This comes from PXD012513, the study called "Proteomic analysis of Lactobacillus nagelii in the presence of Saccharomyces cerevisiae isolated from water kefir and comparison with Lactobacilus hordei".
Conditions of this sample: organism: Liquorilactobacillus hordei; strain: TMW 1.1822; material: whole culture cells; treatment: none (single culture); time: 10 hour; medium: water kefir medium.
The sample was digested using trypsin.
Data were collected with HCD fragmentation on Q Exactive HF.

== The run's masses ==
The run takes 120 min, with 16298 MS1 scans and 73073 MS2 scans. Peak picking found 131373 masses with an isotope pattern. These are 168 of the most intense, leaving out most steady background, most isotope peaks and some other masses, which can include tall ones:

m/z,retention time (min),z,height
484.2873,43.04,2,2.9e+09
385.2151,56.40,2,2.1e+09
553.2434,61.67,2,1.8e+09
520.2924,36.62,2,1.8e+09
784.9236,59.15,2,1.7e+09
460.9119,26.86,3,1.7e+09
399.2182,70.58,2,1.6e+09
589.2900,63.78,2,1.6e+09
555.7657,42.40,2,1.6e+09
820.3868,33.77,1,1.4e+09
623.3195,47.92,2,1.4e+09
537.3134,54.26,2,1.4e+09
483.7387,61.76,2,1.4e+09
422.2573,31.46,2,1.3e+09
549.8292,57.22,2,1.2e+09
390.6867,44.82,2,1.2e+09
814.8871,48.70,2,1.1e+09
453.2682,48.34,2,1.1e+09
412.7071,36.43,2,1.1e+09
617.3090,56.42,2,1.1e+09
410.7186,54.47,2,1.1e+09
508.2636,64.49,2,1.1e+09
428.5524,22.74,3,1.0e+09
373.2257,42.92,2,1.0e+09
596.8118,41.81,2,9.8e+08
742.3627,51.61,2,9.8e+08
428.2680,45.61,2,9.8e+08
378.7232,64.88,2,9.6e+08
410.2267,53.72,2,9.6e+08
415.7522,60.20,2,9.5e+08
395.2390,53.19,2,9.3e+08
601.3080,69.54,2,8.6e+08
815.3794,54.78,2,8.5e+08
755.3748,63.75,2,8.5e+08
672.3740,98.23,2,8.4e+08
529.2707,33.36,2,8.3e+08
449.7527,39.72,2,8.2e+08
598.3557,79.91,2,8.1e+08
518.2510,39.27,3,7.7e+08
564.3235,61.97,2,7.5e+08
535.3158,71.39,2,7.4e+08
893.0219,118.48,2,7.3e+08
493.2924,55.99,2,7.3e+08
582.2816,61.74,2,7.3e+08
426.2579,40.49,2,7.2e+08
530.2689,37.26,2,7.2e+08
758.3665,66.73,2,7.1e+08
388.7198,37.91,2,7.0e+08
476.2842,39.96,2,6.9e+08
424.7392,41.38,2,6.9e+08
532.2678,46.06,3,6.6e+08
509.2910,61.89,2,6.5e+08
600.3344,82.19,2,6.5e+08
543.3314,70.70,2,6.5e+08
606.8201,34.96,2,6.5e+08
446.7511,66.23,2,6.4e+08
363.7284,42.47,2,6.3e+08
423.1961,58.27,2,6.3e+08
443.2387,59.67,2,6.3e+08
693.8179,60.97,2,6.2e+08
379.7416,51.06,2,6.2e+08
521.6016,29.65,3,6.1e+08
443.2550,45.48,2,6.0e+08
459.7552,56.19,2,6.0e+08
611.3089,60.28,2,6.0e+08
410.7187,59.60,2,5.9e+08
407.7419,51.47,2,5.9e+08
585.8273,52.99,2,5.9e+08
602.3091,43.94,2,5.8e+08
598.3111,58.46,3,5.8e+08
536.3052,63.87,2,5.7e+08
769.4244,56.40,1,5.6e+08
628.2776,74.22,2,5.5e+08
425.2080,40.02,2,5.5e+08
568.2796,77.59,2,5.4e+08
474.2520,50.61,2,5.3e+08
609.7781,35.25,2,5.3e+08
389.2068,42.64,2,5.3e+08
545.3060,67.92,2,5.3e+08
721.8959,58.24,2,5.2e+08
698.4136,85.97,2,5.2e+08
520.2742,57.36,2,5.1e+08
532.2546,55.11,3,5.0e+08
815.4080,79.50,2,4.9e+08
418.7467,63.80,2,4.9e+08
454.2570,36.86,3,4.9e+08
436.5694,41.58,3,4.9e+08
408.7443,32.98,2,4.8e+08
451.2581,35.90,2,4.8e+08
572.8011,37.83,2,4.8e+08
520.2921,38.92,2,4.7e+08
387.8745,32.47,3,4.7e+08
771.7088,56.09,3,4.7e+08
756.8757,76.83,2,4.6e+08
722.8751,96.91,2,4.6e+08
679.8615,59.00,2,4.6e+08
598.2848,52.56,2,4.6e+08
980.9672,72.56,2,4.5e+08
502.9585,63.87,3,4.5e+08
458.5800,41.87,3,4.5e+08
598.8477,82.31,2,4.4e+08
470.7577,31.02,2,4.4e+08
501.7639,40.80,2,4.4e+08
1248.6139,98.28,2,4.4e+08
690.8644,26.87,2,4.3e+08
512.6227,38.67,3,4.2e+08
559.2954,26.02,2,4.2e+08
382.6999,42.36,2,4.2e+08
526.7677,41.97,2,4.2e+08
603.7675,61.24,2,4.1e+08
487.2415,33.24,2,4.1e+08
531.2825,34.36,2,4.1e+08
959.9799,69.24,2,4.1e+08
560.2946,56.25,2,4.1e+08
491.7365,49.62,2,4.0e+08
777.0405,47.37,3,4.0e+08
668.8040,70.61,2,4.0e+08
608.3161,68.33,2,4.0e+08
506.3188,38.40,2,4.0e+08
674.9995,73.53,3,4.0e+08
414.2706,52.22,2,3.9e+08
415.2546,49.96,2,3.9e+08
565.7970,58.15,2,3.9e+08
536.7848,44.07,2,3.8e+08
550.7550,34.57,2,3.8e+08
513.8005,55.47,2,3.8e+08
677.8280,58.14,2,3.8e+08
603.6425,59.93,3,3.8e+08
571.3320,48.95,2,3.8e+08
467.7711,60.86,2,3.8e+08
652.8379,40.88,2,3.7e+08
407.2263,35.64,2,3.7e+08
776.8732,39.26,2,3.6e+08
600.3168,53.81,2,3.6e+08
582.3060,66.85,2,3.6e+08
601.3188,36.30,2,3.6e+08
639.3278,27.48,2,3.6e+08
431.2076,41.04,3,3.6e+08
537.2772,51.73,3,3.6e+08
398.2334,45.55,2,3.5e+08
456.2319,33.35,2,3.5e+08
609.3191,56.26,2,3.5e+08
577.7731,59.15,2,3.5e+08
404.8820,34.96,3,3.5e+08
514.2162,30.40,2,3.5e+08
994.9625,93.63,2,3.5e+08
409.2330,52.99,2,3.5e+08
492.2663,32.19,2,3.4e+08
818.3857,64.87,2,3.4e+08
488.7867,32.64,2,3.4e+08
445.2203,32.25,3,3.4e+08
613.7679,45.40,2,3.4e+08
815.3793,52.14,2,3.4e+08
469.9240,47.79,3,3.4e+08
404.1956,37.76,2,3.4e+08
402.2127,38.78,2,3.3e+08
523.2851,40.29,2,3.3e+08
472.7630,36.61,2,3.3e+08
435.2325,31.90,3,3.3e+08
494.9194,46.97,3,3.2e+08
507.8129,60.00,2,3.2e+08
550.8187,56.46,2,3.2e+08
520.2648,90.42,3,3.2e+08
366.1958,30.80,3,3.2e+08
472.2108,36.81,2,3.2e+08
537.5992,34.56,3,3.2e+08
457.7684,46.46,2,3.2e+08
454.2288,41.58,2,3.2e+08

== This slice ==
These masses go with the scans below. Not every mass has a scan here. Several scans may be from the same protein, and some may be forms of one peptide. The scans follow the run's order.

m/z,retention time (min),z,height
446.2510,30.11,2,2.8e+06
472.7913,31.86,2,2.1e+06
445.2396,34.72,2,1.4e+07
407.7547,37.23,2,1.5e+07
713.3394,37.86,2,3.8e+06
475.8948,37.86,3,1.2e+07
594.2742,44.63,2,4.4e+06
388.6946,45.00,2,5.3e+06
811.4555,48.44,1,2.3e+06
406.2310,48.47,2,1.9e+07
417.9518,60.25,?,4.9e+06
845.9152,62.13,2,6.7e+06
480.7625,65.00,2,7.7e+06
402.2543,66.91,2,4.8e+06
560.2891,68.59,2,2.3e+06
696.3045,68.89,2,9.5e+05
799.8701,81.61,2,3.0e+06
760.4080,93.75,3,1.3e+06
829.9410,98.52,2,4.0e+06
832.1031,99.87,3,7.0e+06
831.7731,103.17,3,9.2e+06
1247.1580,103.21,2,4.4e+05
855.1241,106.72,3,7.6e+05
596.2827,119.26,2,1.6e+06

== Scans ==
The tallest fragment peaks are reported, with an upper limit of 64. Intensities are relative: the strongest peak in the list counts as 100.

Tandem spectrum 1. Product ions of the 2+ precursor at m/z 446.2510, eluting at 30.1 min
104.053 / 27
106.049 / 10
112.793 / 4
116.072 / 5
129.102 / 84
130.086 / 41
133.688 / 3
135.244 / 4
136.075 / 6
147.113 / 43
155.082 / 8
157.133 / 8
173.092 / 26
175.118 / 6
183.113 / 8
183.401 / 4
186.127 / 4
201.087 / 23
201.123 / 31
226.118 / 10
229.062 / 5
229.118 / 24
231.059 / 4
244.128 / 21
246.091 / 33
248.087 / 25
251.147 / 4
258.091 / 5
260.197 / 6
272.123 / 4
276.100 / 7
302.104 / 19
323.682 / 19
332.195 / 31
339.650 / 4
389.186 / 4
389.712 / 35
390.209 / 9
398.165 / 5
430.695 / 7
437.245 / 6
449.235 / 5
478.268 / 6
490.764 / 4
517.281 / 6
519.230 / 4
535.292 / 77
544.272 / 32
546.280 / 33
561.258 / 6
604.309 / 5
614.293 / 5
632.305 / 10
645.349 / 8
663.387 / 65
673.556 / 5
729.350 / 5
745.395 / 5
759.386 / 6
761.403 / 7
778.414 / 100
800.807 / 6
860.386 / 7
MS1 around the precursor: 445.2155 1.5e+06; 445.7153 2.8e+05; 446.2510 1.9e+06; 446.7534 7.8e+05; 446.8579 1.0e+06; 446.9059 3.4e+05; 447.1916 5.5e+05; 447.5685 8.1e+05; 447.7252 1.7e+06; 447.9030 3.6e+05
First choice: IDKGSMLK (prob. 0.99)
Peak identities:
m/z 104.053: immonium M
m/z 129.102: y1-H2O
m/z 130.086: y1-NH3
m/z 147.113: y1
m/z 201.123: a2
m/z 229.118: b2
m/z 244.128: int DK
m/z 258.091: int GSM-H2O
m/z 260.197: y2
m/z 276.100: int GSM
m/z 323.682: y6-NH3++
m/z 332.195: y6++
m/z 389.186: int GSML
m/z 389.712: y7++
m/z 437.245: precursor-H2O++
m/z 478.268: y4
m/z 517.281: y5-H2O
m/z 535.292: y5
m/z 604.309: a6
m/z 614.293: b6-H2O
m/z 632.305: b6
m/z 663.387: y6
m/z 745.395: b7
m/z 778.414: y7

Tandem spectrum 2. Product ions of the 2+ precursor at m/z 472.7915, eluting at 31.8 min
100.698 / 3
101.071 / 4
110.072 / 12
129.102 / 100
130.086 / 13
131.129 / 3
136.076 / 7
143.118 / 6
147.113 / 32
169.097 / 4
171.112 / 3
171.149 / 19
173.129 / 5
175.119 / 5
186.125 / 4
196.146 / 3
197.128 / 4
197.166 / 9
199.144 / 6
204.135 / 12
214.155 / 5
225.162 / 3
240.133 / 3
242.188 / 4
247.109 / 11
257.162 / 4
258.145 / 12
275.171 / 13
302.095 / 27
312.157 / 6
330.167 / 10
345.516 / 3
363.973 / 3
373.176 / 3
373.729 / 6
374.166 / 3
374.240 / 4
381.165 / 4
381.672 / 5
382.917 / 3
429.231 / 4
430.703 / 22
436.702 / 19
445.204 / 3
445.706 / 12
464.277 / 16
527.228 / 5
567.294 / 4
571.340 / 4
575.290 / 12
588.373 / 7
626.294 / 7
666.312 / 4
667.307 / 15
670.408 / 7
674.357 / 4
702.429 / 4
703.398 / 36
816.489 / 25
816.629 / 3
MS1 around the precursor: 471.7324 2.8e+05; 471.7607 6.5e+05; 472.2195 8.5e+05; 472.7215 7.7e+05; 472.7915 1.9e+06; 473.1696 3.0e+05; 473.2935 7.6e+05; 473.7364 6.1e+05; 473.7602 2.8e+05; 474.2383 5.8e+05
First choice: KIDTIVQK (prob. 0.99)
Peak identities:
m/z 101.071: immonium Q
m/z 129.102: y1-H2O
m/z 130.086: y1-NH3
m/z 147.113: y1
m/z 225.162: b2-NH3
m/z 242.188: b2
m/z 257.162: y2-H2O
m/z 258.145: y2-NH3
m/z 275.171: y2
m/z 312.157: int IDT-H2O
m/z 330.167: int IDT
m/z 374.240: y3
m/z 464.277: precursor-NH3++
m/z 571.340: b5
m/z 588.373: y5
m/z 670.408: b6
m/z 703.398: y6
m/z 816.489: y7

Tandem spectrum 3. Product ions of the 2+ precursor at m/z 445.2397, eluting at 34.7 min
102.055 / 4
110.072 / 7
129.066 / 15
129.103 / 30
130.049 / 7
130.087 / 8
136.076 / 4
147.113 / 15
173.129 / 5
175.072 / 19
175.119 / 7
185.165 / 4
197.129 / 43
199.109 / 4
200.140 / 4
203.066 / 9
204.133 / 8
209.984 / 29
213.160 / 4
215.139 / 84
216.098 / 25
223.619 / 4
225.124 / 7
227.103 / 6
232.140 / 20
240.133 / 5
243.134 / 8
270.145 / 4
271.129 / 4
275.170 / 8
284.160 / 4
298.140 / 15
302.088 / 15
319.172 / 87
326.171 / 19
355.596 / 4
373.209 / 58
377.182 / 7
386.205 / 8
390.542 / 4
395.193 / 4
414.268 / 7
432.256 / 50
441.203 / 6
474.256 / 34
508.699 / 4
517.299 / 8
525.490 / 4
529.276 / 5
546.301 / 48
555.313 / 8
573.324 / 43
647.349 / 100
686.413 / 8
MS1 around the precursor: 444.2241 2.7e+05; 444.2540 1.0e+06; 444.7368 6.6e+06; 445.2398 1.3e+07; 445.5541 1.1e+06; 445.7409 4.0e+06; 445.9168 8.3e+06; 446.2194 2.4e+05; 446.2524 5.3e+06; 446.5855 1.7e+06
First choice: EITNISGR (prob. 0.99)
Peak identities:
m/z 102.055: a1
m/z 175.119: y1
m/z 215.139: a2
m/z 216.098: int TN
m/z 225.124: b2-H2O
m/z 232.140: y2
m/z 243.134: b2
m/z 319.172: y3
m/z 326.171: b3-H2O
m/z 432.256: y4
m/z 441.203: b4-NH3
m/z 529.276: y5-NH3
m/z 546.301: y5
m/z 647.349: y6

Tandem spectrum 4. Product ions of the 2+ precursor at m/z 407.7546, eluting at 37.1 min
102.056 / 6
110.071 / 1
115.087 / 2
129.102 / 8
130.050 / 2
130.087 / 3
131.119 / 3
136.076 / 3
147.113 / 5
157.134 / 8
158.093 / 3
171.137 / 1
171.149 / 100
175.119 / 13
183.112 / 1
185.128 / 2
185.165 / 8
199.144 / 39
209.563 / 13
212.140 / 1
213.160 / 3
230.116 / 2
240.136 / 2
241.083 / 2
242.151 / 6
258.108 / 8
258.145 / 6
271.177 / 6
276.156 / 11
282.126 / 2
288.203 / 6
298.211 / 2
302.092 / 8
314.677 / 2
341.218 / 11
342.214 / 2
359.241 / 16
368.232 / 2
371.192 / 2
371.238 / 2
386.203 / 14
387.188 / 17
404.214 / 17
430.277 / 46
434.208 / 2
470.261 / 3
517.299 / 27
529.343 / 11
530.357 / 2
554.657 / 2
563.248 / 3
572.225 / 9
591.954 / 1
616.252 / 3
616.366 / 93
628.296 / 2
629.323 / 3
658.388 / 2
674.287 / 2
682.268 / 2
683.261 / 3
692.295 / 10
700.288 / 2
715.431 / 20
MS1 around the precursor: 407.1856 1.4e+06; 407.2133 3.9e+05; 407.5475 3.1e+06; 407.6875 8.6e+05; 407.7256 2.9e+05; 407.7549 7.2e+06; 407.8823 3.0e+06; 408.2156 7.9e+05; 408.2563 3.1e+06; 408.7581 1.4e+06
First choice: VVVIQEK (prob. 0.99)
Peak identities:
m/z 102.056: immonium E
m/z 129.102: y1-H2O
m/z 130.087: y1-NH3
m/z 147.113: y1
m/z 171.149: a2
m/z 185.165: int VI-CO
m/z 199.144: b2
m/z 213.160: int VI
m/z 230.116: int QE-CO
m/z 242.151: int IQ
m/z 258.108: int QE
m/z 258.145: y2-H2O
m/z 276.156: y2
m/z 298.211: b3
m/z 341.218: int VIQ
m/z 371.192: int IQE
m/z 386.203: y3-H2O
m/z 387.188: y3-NH3
m/z 404.214: y3
m/z 470.261: int VIQE
m/z 517.299: y4
m/z 616.366: y5
m/z 715.431: y6
Probably mixed in: M(+15.99)KSAEEVAALR (3+), giving y1 175.119, y2 288.203, y3 359.241, y4 430.277, b4 434.208, y5 529.343, b5 563.248, y6 658.388, b6 692.295

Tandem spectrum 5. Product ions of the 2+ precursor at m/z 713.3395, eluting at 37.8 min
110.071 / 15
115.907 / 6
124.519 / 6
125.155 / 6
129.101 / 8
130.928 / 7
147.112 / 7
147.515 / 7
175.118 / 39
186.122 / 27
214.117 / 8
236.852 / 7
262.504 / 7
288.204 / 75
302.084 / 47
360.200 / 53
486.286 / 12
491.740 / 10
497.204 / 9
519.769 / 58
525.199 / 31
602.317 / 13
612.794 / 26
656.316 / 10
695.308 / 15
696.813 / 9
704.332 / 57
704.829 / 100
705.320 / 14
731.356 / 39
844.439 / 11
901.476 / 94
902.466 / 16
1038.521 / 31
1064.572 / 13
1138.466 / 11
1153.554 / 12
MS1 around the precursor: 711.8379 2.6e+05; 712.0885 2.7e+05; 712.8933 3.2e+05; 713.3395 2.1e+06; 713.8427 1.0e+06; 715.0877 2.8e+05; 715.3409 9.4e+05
First choice: NSADHGIENAEIR (prob. 0.99)
Peak identities:
m/z 110.071: immonium H
m/z 175.118: y1
m/z 288.204: y2
m/z 497.204: a5
m/z 519.769: y9++
m/z 525.199: b5
m/z 602.317: y5
m/z 612.794: y11++
m/z 656.316: y12++
m/z 695.308: b7
m/z 704.332: precursor-H2O++
m/z 704.829: precursor-NH3++
m/z 731.356: y6
m/z 844.439: y7
m/z 901.476: y8
m/z 1038.521: y9
m/z 1138.466: b11
m/z 1153.554: y10

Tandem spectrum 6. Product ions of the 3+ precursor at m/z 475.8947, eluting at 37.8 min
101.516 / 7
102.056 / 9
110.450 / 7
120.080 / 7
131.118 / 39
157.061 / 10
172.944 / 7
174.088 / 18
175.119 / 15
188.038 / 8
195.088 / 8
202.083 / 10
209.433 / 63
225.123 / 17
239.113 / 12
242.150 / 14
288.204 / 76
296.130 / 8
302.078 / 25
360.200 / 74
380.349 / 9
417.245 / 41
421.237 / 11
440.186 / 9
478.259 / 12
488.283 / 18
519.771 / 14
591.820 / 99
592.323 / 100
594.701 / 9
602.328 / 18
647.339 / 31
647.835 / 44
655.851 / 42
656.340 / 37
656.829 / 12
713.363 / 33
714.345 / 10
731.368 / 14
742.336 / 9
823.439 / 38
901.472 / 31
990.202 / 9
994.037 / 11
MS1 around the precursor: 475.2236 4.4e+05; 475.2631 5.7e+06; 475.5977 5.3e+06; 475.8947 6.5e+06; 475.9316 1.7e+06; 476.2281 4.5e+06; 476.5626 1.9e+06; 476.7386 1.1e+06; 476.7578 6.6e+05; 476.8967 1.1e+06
The same neutral mass as scan 5, in a different charge state and at about the same time. Shared peaks include scan 5's y1, y2, y5, y6, y8 and y9++.
First choice: NSADHGIENAEIR (prob. 0.99)
Peak identities:
m/z 102.056: immonium E
m/z 174.088: a2
m/z 175.119: y1
m/z 202.083: b2
m/z 288.204: y2
m/z 417.245: y3
m/z 488.283: y4
m/z 519.771: y9++
m/z 602.328: y5
m/z 713.363: y6-H2O
m/z 714.345: y6-NH3
m/z 731.368: y6
m/z 901.472: y8

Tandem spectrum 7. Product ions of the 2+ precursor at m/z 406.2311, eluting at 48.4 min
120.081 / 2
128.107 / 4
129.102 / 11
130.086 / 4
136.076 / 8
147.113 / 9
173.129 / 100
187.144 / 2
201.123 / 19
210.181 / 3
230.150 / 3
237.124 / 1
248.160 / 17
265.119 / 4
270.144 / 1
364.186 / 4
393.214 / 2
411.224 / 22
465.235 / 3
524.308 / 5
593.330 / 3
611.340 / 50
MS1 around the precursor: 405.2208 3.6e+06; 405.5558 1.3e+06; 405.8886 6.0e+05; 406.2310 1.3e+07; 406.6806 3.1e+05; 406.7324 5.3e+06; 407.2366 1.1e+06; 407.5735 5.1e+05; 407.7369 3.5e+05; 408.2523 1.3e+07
First choice: SLSIYTK (prob. 0.99)
Peak identities:
m/z 129.102: y1-H2O
m/z 130.086: y1-NH3
m/z 136.076: immonium Y
m/z 147.113: y1
m/z 173.129: a2
m/z 201.123: b2
m/z 230.150: y2-H2O
m/z 237.124: int YT-CO
m/z 248.160: y2
m/z 265.119: int YT
m/z 270.144: b3-H2O
m/z 364.186: int SIY
m/z 393.214: y3-H2O
m/z 411.224: y3
m/z 465.235: int SIYT
m/z 524.308: y4
m/z 593.330: y5-H2O
m/z 611.340: y5

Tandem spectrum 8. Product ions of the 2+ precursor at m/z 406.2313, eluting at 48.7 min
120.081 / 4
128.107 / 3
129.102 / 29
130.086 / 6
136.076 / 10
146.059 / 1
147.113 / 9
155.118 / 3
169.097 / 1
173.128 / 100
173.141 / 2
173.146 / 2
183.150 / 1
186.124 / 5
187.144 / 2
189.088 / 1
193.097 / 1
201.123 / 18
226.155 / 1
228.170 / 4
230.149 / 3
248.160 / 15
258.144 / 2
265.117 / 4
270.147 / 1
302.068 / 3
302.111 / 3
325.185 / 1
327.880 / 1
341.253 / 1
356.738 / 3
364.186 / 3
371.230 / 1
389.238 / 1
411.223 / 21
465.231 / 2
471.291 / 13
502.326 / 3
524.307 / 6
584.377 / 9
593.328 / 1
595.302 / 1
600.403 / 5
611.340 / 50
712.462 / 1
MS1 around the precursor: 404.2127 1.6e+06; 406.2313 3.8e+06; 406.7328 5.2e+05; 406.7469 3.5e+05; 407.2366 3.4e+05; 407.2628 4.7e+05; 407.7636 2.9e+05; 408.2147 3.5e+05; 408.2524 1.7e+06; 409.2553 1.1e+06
Same precursor as scan 7 and at about the same time. Recurring here: scan 7's b2, y1, y2, y3, y4 and y5.
First choice: SLSIYTK (prob. 0.99)
Peak identities:
m/z 129.102: y1-H2O
m/z 130.086: y1-NH3
m/z 136.076: immonium Y
m/z 147.113: y1
m/z 173.128: a2
m/z 201.123: b2
m/z 230.149: y2-H2O
m/z 248.160: y2
m/z 265.117: int YT
m/z 270.147: b3-H2O
m/z 364.186: int SIY
m/z 411.223: y3
m/z 465.231: int SIYT
m/z 524.307: y4
m/z 593.328: y5-H2O
m/z 611.340: y5

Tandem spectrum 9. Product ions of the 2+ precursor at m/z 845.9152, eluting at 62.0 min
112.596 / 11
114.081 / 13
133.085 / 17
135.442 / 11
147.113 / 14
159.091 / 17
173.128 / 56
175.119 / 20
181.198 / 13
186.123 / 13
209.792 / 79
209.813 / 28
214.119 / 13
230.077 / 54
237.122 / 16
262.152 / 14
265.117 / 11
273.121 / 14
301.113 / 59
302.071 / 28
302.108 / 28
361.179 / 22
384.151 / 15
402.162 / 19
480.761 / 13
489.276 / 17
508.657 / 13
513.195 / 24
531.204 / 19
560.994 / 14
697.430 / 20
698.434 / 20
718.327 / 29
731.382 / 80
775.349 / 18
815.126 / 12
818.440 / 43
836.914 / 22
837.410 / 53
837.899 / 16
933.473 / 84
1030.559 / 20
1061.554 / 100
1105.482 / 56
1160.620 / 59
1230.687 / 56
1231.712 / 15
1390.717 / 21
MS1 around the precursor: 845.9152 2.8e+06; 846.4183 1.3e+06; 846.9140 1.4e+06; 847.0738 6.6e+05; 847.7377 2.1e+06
First choice: NDATEVKDSLEQVSR (prob. 0.99)
Peak identities:
m/z 175.119: y1
m/z 230.077: b2
m/z 262.152: y2
m/z 273.121: a3
m/z 301.113: b3
m/z 384.151: b4-H2O
m/z 402.162: b4
m/z 489.276: y4
m/z 513.195: b5-H2O
m/z 531.204: b5
m/z 731.382: y13++
m/z 818.440: y7
m/z 836.914: precursor-H2O++
m/z 837.410: precursor-NH3++
m/z 933.473: y8
m/z 1061.554: y9
m/z 1160.620: y10
m/z 1390.717: y12

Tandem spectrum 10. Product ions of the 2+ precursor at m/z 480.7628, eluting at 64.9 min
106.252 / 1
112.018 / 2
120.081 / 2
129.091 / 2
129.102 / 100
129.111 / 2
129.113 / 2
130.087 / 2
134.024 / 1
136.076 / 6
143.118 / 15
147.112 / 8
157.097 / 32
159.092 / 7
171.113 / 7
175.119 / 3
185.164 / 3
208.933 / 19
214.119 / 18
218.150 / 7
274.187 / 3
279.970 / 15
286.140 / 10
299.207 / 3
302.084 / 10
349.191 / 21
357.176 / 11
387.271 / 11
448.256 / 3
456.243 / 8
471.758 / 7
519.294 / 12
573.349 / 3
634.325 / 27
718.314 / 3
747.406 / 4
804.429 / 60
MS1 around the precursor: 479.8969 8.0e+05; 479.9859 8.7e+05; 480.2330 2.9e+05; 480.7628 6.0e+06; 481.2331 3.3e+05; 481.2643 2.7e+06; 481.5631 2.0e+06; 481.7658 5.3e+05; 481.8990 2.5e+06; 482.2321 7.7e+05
First choice: GVGLDAVMAK (prob. 0.99)
Peak identities:
m/z 129.102: a2
m/z 130.087: y1-NH3
m/z 143.118: int GL-CO
m/z 147.112: y1
m/z 157.097: b2
m/z 171.113: int GL
m/z 214.119: b3
m/z 218.150: y2
m/z 286.140: int GLD
m/z 349.191: y3
m/z 357.176: int GLDA
m/z 448.256: y4
m/z 471.758: precursor-H2O++
m/z 519.294: y5
m/z 634.325: y6
m/z 747.406: y7
m/z 804.429: y8

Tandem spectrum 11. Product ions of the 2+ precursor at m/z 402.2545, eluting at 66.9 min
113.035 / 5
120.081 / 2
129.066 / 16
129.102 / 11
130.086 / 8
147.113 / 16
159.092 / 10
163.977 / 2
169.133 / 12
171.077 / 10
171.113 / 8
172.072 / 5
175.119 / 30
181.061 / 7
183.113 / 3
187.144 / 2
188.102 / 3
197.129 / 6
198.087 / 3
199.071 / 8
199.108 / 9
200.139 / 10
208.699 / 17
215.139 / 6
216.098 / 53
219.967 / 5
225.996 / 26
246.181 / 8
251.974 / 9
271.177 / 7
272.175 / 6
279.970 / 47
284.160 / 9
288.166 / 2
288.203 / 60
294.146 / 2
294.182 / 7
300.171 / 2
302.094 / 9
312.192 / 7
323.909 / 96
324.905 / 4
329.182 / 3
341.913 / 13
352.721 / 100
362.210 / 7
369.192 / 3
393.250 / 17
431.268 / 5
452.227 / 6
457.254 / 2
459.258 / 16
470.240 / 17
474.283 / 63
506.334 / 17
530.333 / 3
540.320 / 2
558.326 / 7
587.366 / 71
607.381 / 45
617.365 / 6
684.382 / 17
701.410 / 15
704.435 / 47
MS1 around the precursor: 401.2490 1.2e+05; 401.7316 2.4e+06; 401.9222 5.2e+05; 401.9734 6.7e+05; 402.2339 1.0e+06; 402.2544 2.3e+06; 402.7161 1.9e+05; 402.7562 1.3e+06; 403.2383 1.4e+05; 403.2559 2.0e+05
First choice: unassigned

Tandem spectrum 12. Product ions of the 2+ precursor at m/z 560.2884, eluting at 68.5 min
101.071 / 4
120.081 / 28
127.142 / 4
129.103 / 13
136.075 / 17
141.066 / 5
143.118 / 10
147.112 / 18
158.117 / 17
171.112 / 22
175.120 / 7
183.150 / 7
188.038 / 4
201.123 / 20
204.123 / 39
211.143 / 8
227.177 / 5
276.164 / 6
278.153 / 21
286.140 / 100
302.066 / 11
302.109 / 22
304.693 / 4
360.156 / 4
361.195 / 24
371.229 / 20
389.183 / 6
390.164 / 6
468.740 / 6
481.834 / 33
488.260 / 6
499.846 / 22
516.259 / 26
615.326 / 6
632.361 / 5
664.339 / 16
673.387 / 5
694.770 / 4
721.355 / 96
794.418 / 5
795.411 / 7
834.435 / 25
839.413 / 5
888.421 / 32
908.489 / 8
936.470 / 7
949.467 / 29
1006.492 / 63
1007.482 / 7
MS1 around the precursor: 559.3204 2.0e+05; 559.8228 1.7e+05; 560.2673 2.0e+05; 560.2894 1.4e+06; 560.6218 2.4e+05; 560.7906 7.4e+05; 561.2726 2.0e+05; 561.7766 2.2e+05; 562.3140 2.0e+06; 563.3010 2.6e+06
First choice: IGDLGGSLEMK (prob. 0.99)
Peak identities:
m/z 129.103: y1-H2O
m/z 143.118: a2
m/z 147.112: y1
m/z 171.112: b2
m/z 201.123: int SL
m/z 278.153: y2
m/z 286.140: b3
m/z 389.183: y3-H2O
m/z 390.164: y3-NH3
m/z 664.339: y6
m/z 721.355: y7
m/z 834.435: y8
m/z 949.467: y9
m/z 1006.492: y10

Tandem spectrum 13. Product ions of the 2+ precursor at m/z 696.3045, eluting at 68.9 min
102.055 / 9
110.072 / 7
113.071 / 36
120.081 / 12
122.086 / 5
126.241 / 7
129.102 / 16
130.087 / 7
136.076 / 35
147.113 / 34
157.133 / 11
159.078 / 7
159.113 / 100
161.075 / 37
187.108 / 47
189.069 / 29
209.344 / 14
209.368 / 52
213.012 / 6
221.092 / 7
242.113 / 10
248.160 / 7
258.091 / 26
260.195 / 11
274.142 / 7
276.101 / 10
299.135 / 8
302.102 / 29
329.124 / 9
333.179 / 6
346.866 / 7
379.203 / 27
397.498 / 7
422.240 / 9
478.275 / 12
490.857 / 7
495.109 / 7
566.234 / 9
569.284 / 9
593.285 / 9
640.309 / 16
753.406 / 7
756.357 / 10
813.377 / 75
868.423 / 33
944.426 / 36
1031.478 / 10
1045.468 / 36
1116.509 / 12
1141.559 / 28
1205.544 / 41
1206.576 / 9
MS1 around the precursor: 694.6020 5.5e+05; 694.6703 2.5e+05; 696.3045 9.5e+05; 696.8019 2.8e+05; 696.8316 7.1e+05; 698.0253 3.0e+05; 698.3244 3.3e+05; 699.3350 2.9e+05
First choice: GMSATMGYDVMTK (prob. 0.99)
Peak identities:
m/z 129.102: y1-H2O
m/z 130.087: y1-NH3
m/z 136.076: immonium Y
m/z 147.113: y1
m/z 159.078: int SA
m/z 161.075: a2
m/z 189.069: b2
m/z 221.092: int GY
m/z 248.160: y2
m/z 258.091: b3-H2O
m/z 276.101: b3
m/z 329.124: b4-H2O
m/z 379.203: y3
m/z 478.275: y4
m/z 593.285: y5
m/z 756.357: y6
m/z 813.377: y7
m/z 944.426: y8
m/z 1045.468: y9
m/z 1116.509: y10
Probably mixed in: SVSSYDLAM(+15.99)FQK (2+), giving b2 187.108, b3 274.142, y3 422.240, y5 640.309, y7 868.423, y10 1205.544

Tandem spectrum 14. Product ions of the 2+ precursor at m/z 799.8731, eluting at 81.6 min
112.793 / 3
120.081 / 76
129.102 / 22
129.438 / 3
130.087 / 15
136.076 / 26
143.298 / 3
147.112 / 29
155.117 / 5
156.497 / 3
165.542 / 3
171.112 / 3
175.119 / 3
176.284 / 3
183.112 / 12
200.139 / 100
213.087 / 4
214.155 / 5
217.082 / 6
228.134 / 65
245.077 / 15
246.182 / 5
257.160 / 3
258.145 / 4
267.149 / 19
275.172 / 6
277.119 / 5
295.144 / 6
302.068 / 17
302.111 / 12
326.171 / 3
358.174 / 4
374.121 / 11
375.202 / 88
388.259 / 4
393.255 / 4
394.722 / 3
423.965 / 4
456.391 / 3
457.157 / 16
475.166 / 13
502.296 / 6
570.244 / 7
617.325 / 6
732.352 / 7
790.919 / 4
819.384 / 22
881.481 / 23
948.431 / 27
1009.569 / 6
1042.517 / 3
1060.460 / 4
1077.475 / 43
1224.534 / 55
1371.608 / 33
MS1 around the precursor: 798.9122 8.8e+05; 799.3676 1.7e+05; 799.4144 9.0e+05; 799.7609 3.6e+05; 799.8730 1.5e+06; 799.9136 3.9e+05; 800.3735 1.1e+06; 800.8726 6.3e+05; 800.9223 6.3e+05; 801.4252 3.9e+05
First choice: NLFFEESDDNLQK (prob. 0.99)
Peak identities:
m/z 120.081: immonium F
m/z 129.102: y1-H2O
m/z 130.087: y1-NH3
m/z 147.112: y1
m/z 200.139: a2
m/z 217.082: int ES
m/z 228.134: b2
m/z 257.160: y2-H2O
m/z 258.145: y2-NH3
m/z 267.149: int FF-CO
m/z 275.172: y2
m/z 277.119: int FE
m/z 295.144: int FF
m/z 358.174: b3-NH3
m/z 375.202: b3
m/z 388.259: y3
m/z 502.296: y4
m/z 617.325: y5
m/z 732.352: y6
m/z 819.384: y7
m/z 948.431: y8
m/z 1060.460: y9-NH3
m/z 1077.475: y9
m/z 1224.534: y10
m/z 1371.608: y11
Probably mixed in: DEETLKPVEYFVK (2+), giving b2 245.077, y2 246.182, b3 374.121, b4 475.166, y7 881.481, y8 1009.569

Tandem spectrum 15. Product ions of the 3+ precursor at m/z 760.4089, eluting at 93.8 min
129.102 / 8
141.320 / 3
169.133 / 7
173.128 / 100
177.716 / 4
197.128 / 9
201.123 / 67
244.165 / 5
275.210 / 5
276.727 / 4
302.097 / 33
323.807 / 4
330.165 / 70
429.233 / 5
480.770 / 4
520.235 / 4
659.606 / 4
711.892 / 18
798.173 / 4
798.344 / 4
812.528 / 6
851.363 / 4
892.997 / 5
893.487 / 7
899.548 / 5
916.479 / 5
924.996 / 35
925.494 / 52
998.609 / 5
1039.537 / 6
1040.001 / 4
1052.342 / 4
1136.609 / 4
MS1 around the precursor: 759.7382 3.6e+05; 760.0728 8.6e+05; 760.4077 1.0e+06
First choice: no reliable match

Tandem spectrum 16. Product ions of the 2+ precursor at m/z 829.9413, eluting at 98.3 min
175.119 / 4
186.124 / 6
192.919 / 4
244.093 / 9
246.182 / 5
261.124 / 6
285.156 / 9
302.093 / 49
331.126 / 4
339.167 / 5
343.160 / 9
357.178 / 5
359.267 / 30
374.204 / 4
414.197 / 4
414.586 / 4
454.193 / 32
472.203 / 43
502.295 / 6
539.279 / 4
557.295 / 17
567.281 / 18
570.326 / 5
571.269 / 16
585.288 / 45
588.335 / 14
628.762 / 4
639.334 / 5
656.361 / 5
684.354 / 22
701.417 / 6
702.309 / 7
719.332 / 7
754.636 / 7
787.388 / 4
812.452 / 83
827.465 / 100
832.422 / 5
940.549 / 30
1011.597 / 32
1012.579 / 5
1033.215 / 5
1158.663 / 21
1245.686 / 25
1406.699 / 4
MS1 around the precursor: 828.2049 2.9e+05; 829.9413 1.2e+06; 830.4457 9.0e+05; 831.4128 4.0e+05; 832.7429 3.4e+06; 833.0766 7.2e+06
First choice: VANESFAIPLDVVER (prob. 0.99)
Peak identities:
m/z 175.119: y1
m/z 285.156: b3
m/z 331.126: int NES
m/z 414.197: b4
m/z 502.295: y4
m/z 702.309: b7-NH3
m/z 719.332: b7
m/z 827.465: y7
m/z 832.422: b8
m/z 940.549: y8
m/z 1158.663: y10
m/z 1245.686: y11

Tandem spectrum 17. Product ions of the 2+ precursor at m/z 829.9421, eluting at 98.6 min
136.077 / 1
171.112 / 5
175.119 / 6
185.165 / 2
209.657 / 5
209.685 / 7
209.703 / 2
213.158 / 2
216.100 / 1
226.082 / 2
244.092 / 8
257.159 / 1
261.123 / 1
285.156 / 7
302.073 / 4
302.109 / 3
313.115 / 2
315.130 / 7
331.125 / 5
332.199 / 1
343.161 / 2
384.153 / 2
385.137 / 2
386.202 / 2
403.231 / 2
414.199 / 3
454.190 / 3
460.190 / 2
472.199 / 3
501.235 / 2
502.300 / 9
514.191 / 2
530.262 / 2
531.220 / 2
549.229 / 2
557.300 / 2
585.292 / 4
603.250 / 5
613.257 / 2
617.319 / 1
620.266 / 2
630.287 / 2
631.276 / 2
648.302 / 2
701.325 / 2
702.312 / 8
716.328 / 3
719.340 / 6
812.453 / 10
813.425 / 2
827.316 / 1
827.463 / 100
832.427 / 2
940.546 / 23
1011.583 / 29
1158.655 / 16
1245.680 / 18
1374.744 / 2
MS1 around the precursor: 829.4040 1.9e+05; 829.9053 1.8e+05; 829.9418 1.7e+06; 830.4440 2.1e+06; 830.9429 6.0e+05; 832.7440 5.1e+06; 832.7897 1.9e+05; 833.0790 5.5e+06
The same precursor as scan 16 and at about the same time. The peaks in common include scan 16's b7, b8, y1, y4, y7, y8, y10 and y11.
First choice: VANESFAIPLDVVER (prob. 0.99)
Peak identities:
m/z 171.112: b2
m/z 175.119: y1
m/z 216.100: int NE-CO
m/z 226.082: int NE-H2O
m/z 244.092: int NE
m/z 257.159: a3
m/z 285.156: b3
m/z 313.115: int NES-H2O
m/z 315.130: int ANE
m/z 331.125: int NES
m/z 332.199: int FAI
m/z 386.202: y3-NH3
m/z 403.231: y3
m/z 414.199: b4
m/z 501.235: b5
m/z 502.300: y4
m/z 617.319: y5
m/z 630.287: b6-H2O
m/z 631.276: b6-NH3
m/z 648.302: b6
m/z 701.325: b7-H2O
m/z 702.312: b7-NH3
m/z 719.340: b7
m/z 827.463: y7
m/z 832.427: b8
m/z 940.546: y8
m/z 1011.583: y9
m/z 1158.655: y10
m/z 1245.680: y11
m/z 1374.744: y12

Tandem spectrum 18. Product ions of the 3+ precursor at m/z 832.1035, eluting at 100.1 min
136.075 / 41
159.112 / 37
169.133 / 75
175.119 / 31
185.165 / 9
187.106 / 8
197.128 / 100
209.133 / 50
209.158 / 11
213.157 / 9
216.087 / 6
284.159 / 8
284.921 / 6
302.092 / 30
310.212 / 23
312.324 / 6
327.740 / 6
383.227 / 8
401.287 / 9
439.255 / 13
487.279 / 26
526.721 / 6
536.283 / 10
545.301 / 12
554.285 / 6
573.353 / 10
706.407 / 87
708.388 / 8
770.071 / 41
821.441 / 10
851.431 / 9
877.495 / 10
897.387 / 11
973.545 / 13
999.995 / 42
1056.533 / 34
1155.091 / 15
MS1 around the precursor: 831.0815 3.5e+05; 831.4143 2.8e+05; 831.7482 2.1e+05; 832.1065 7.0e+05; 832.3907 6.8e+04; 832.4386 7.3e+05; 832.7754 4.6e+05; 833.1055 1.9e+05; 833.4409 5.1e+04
First choice: SVPVIEDNNDPIIN(+0.98)GFRPDLLR (prob. 0.90)
Peak identities:
m/z 159.112: a2
m/z 175.119: y1
m/z 187.106: b2
m/z 284.159: b3
m/z 310.212: int PVI
m/z 383.227: b4
m/z 401.287: y3
m/z 439.255: int PVIE
m/z 487.279: y8++
m/z 536.283: y9-NH3++
m/z 706.407: y12++
m/z 770.071: y20+++
m/z 973.545: y8
m/z 999.995: y17++
m/z 1056.533: y18++

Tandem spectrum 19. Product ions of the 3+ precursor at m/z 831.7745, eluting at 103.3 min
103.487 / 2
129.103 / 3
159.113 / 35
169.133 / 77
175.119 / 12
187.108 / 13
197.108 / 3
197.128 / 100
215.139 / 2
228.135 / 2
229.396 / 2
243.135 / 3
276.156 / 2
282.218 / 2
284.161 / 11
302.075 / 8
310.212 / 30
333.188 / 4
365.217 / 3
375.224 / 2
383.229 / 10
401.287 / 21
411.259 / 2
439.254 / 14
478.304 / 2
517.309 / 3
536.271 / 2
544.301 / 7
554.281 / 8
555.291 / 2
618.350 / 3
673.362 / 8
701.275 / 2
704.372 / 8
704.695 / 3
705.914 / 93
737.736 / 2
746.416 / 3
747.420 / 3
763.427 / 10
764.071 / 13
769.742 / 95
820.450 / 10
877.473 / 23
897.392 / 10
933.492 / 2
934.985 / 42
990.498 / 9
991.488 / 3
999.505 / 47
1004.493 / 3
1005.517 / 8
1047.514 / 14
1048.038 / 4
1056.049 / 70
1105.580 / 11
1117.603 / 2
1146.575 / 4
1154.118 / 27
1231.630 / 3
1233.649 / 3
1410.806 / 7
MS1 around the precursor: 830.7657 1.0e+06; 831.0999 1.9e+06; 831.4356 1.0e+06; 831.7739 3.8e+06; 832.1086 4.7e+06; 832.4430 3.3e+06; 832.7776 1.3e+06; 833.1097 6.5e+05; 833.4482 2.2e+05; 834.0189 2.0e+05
Relative to scan 18, this peptide measures about 0.99 Da lighter. The peaks in common include scan 18's b2, b3, b4, y1 and y3. Moved by the same mass, divided by the ion's charge: scan 18's y12++ to 705.914, y17++ to 999.505, y18++ to 1056.049, y20+++ to 769.742.
First choice: SVPVIEDNNDPIINGFRPDLLR (prob. 0.99)
Peak identities:
m/z 159.113: a2
m/z 169.133: int VP-CO
m/z 175.119: y1
m/z 187.108: b2
m/z 197.128: int VP
m/z 215.139: int IE-CO
m/z 228.135: int IN
m/z 243.135: int IE
m/z 284.161: b3
m/z 310.212: int PVI
m/z 365.217: b4-H2O
m/z 383.229: b4
m/z 401.287: y3
m/z 439.254: int PVIE
m/z 478.304: b5-H2O
m/z 544.301: y9++
m/z 554.281: int PVIED
m/z 705.914: y12++
m/z 763.427: y13++
m/z 769.742: y20+++
m/z 820.450: y14++
m/z 877.473: y15++
m/z 934.985: y16++
m/z 990.498: y17-H2O++
m/z 999.505: y17++
m/z 1056.049: y18++
m/z 1105.580: y19++
m/z 1154.118: y20++
Probably mixed in: KGAPYATDSLLNLVDADQTALSAR (3+), giving y3 333.188, y5 517.309, y7 746.416, y10 1047.514, y11 1146.575, b12 1231.630

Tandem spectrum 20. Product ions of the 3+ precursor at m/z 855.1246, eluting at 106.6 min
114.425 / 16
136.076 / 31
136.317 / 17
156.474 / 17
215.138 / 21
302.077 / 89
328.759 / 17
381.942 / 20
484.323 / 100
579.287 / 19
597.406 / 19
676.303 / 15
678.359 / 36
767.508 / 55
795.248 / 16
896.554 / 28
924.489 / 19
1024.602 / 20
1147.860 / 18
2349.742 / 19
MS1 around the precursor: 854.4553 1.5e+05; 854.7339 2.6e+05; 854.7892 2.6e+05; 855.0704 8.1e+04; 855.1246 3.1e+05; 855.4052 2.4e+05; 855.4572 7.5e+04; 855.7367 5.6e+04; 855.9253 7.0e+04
First choice: EIITSMDKEVVEYQEGLIPVIR selected as M+2 (prob. 0.60)
Peak identities:
m/z 136.076: immonium Y
m/z 215.138: a2
m/z 484.323: y4
m/z 597.406: y5
m/z 767.508: y7
m/z 896.554: y8
m/z 1024.602: y9

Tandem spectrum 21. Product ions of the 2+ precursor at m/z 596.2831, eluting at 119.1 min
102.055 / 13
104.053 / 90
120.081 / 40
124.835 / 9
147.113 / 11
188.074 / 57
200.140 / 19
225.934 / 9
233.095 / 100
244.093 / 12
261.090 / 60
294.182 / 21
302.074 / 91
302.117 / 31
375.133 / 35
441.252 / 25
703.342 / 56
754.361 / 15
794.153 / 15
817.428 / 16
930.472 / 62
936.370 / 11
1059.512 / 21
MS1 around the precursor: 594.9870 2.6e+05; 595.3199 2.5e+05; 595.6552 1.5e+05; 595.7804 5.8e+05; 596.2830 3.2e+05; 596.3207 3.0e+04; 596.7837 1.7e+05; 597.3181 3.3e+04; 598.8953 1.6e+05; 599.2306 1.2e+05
First choice: MENLFDFFK selected as M+1 (prob. 0.99)
Peak identities:
m/z 102.055: immonium E
m/z 104.053: immonium M
m/z 120.081: immonium F
m/z 147.113: y1
m/z 233.095: a2
m/z 244.093: int EN
m/z 261.090: b2
m/z 294.182: y2
m/z 375.133: b3
m/z 441.252: y3
m/z 703.342: y5
m/z 930.472: y7
m/z 1059.512: y8

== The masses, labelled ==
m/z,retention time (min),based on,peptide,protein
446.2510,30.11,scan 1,IDKGSMLK,cheA
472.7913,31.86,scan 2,KIDTIVQK,cheA
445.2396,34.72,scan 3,EITNISGR,cheA
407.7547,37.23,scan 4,VVVIQEK,cheA
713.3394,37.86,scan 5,NSADHGIENAEIR,cheA
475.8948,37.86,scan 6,NSADHGIENAEIR,cheA
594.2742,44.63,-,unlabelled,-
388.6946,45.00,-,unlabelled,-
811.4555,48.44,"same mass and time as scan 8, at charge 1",SLSIYTK,Glutaredoxin-like protein NrdH (A0A3Q8C8W4)
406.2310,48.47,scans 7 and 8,SLSIYTK,Glutaredoxin-like protein NrdH (A0A3Q8C8W4)
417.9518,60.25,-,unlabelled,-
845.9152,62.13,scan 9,NDATEVKDSLEQVSR,cheA
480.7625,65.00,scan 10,GVGLDAVMAK,cheA
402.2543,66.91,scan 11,unlabelled,-
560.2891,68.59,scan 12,IGDLGGSLEMK,cheA
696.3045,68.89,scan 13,GMSATMGYDVMTK,cheA
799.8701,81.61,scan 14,NLFFEESDDNLQK,cheA
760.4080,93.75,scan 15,unlabelled,-
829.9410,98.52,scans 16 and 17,VANESFAIPLDVVER,cheA
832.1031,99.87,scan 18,SVPVIEDNNDPIIN(+0.98)GFRPDLLR,Glutaredoxin-like protein NrdH (A0A3Q8C8W4)
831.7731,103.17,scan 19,SVPVIEDNNDPIINGFRPDLLR,Glutaredoxin-like protein NrdH (A0A3Q8C8W4)
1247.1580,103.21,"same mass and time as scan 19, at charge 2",SVPVIEDNNDPIINGFRPDLLR,Glutaredoxin-like protein NrdH (A0A3Q8C8W4)
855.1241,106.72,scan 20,EIITSMDKEVVEYQEGLIPVIR selected as M+2 (uncertain),"cheA, if the peptide is right"
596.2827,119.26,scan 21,MENLFDFFK selected as M+1,cheA

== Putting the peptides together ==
- Scans 1, 2, 3, 4, 5, 6, 9, 10, 12, 13, 14, 16, 17 and 21: 12 peptides of Chemotaxis protein CheA (cheA, A0A0A7RFM3, Liquorilactobacillus hordei). These scans cover residues 9-21, 51-63, 68-76, 179-186, 340-354, 422-434, 505-533, 560-581 and 647-654 of its 686 residues. Scan 20 may belong here too.
- Scans 7, 8, 18 and 19: 2 peptides of Glutaredoxin-like protein NrdH (BSQ49_02855, A0A3Q8C8W4, Liquorilactobacillus hordei). These scans cover residues 2-8 and 50-71 of its 76 residues.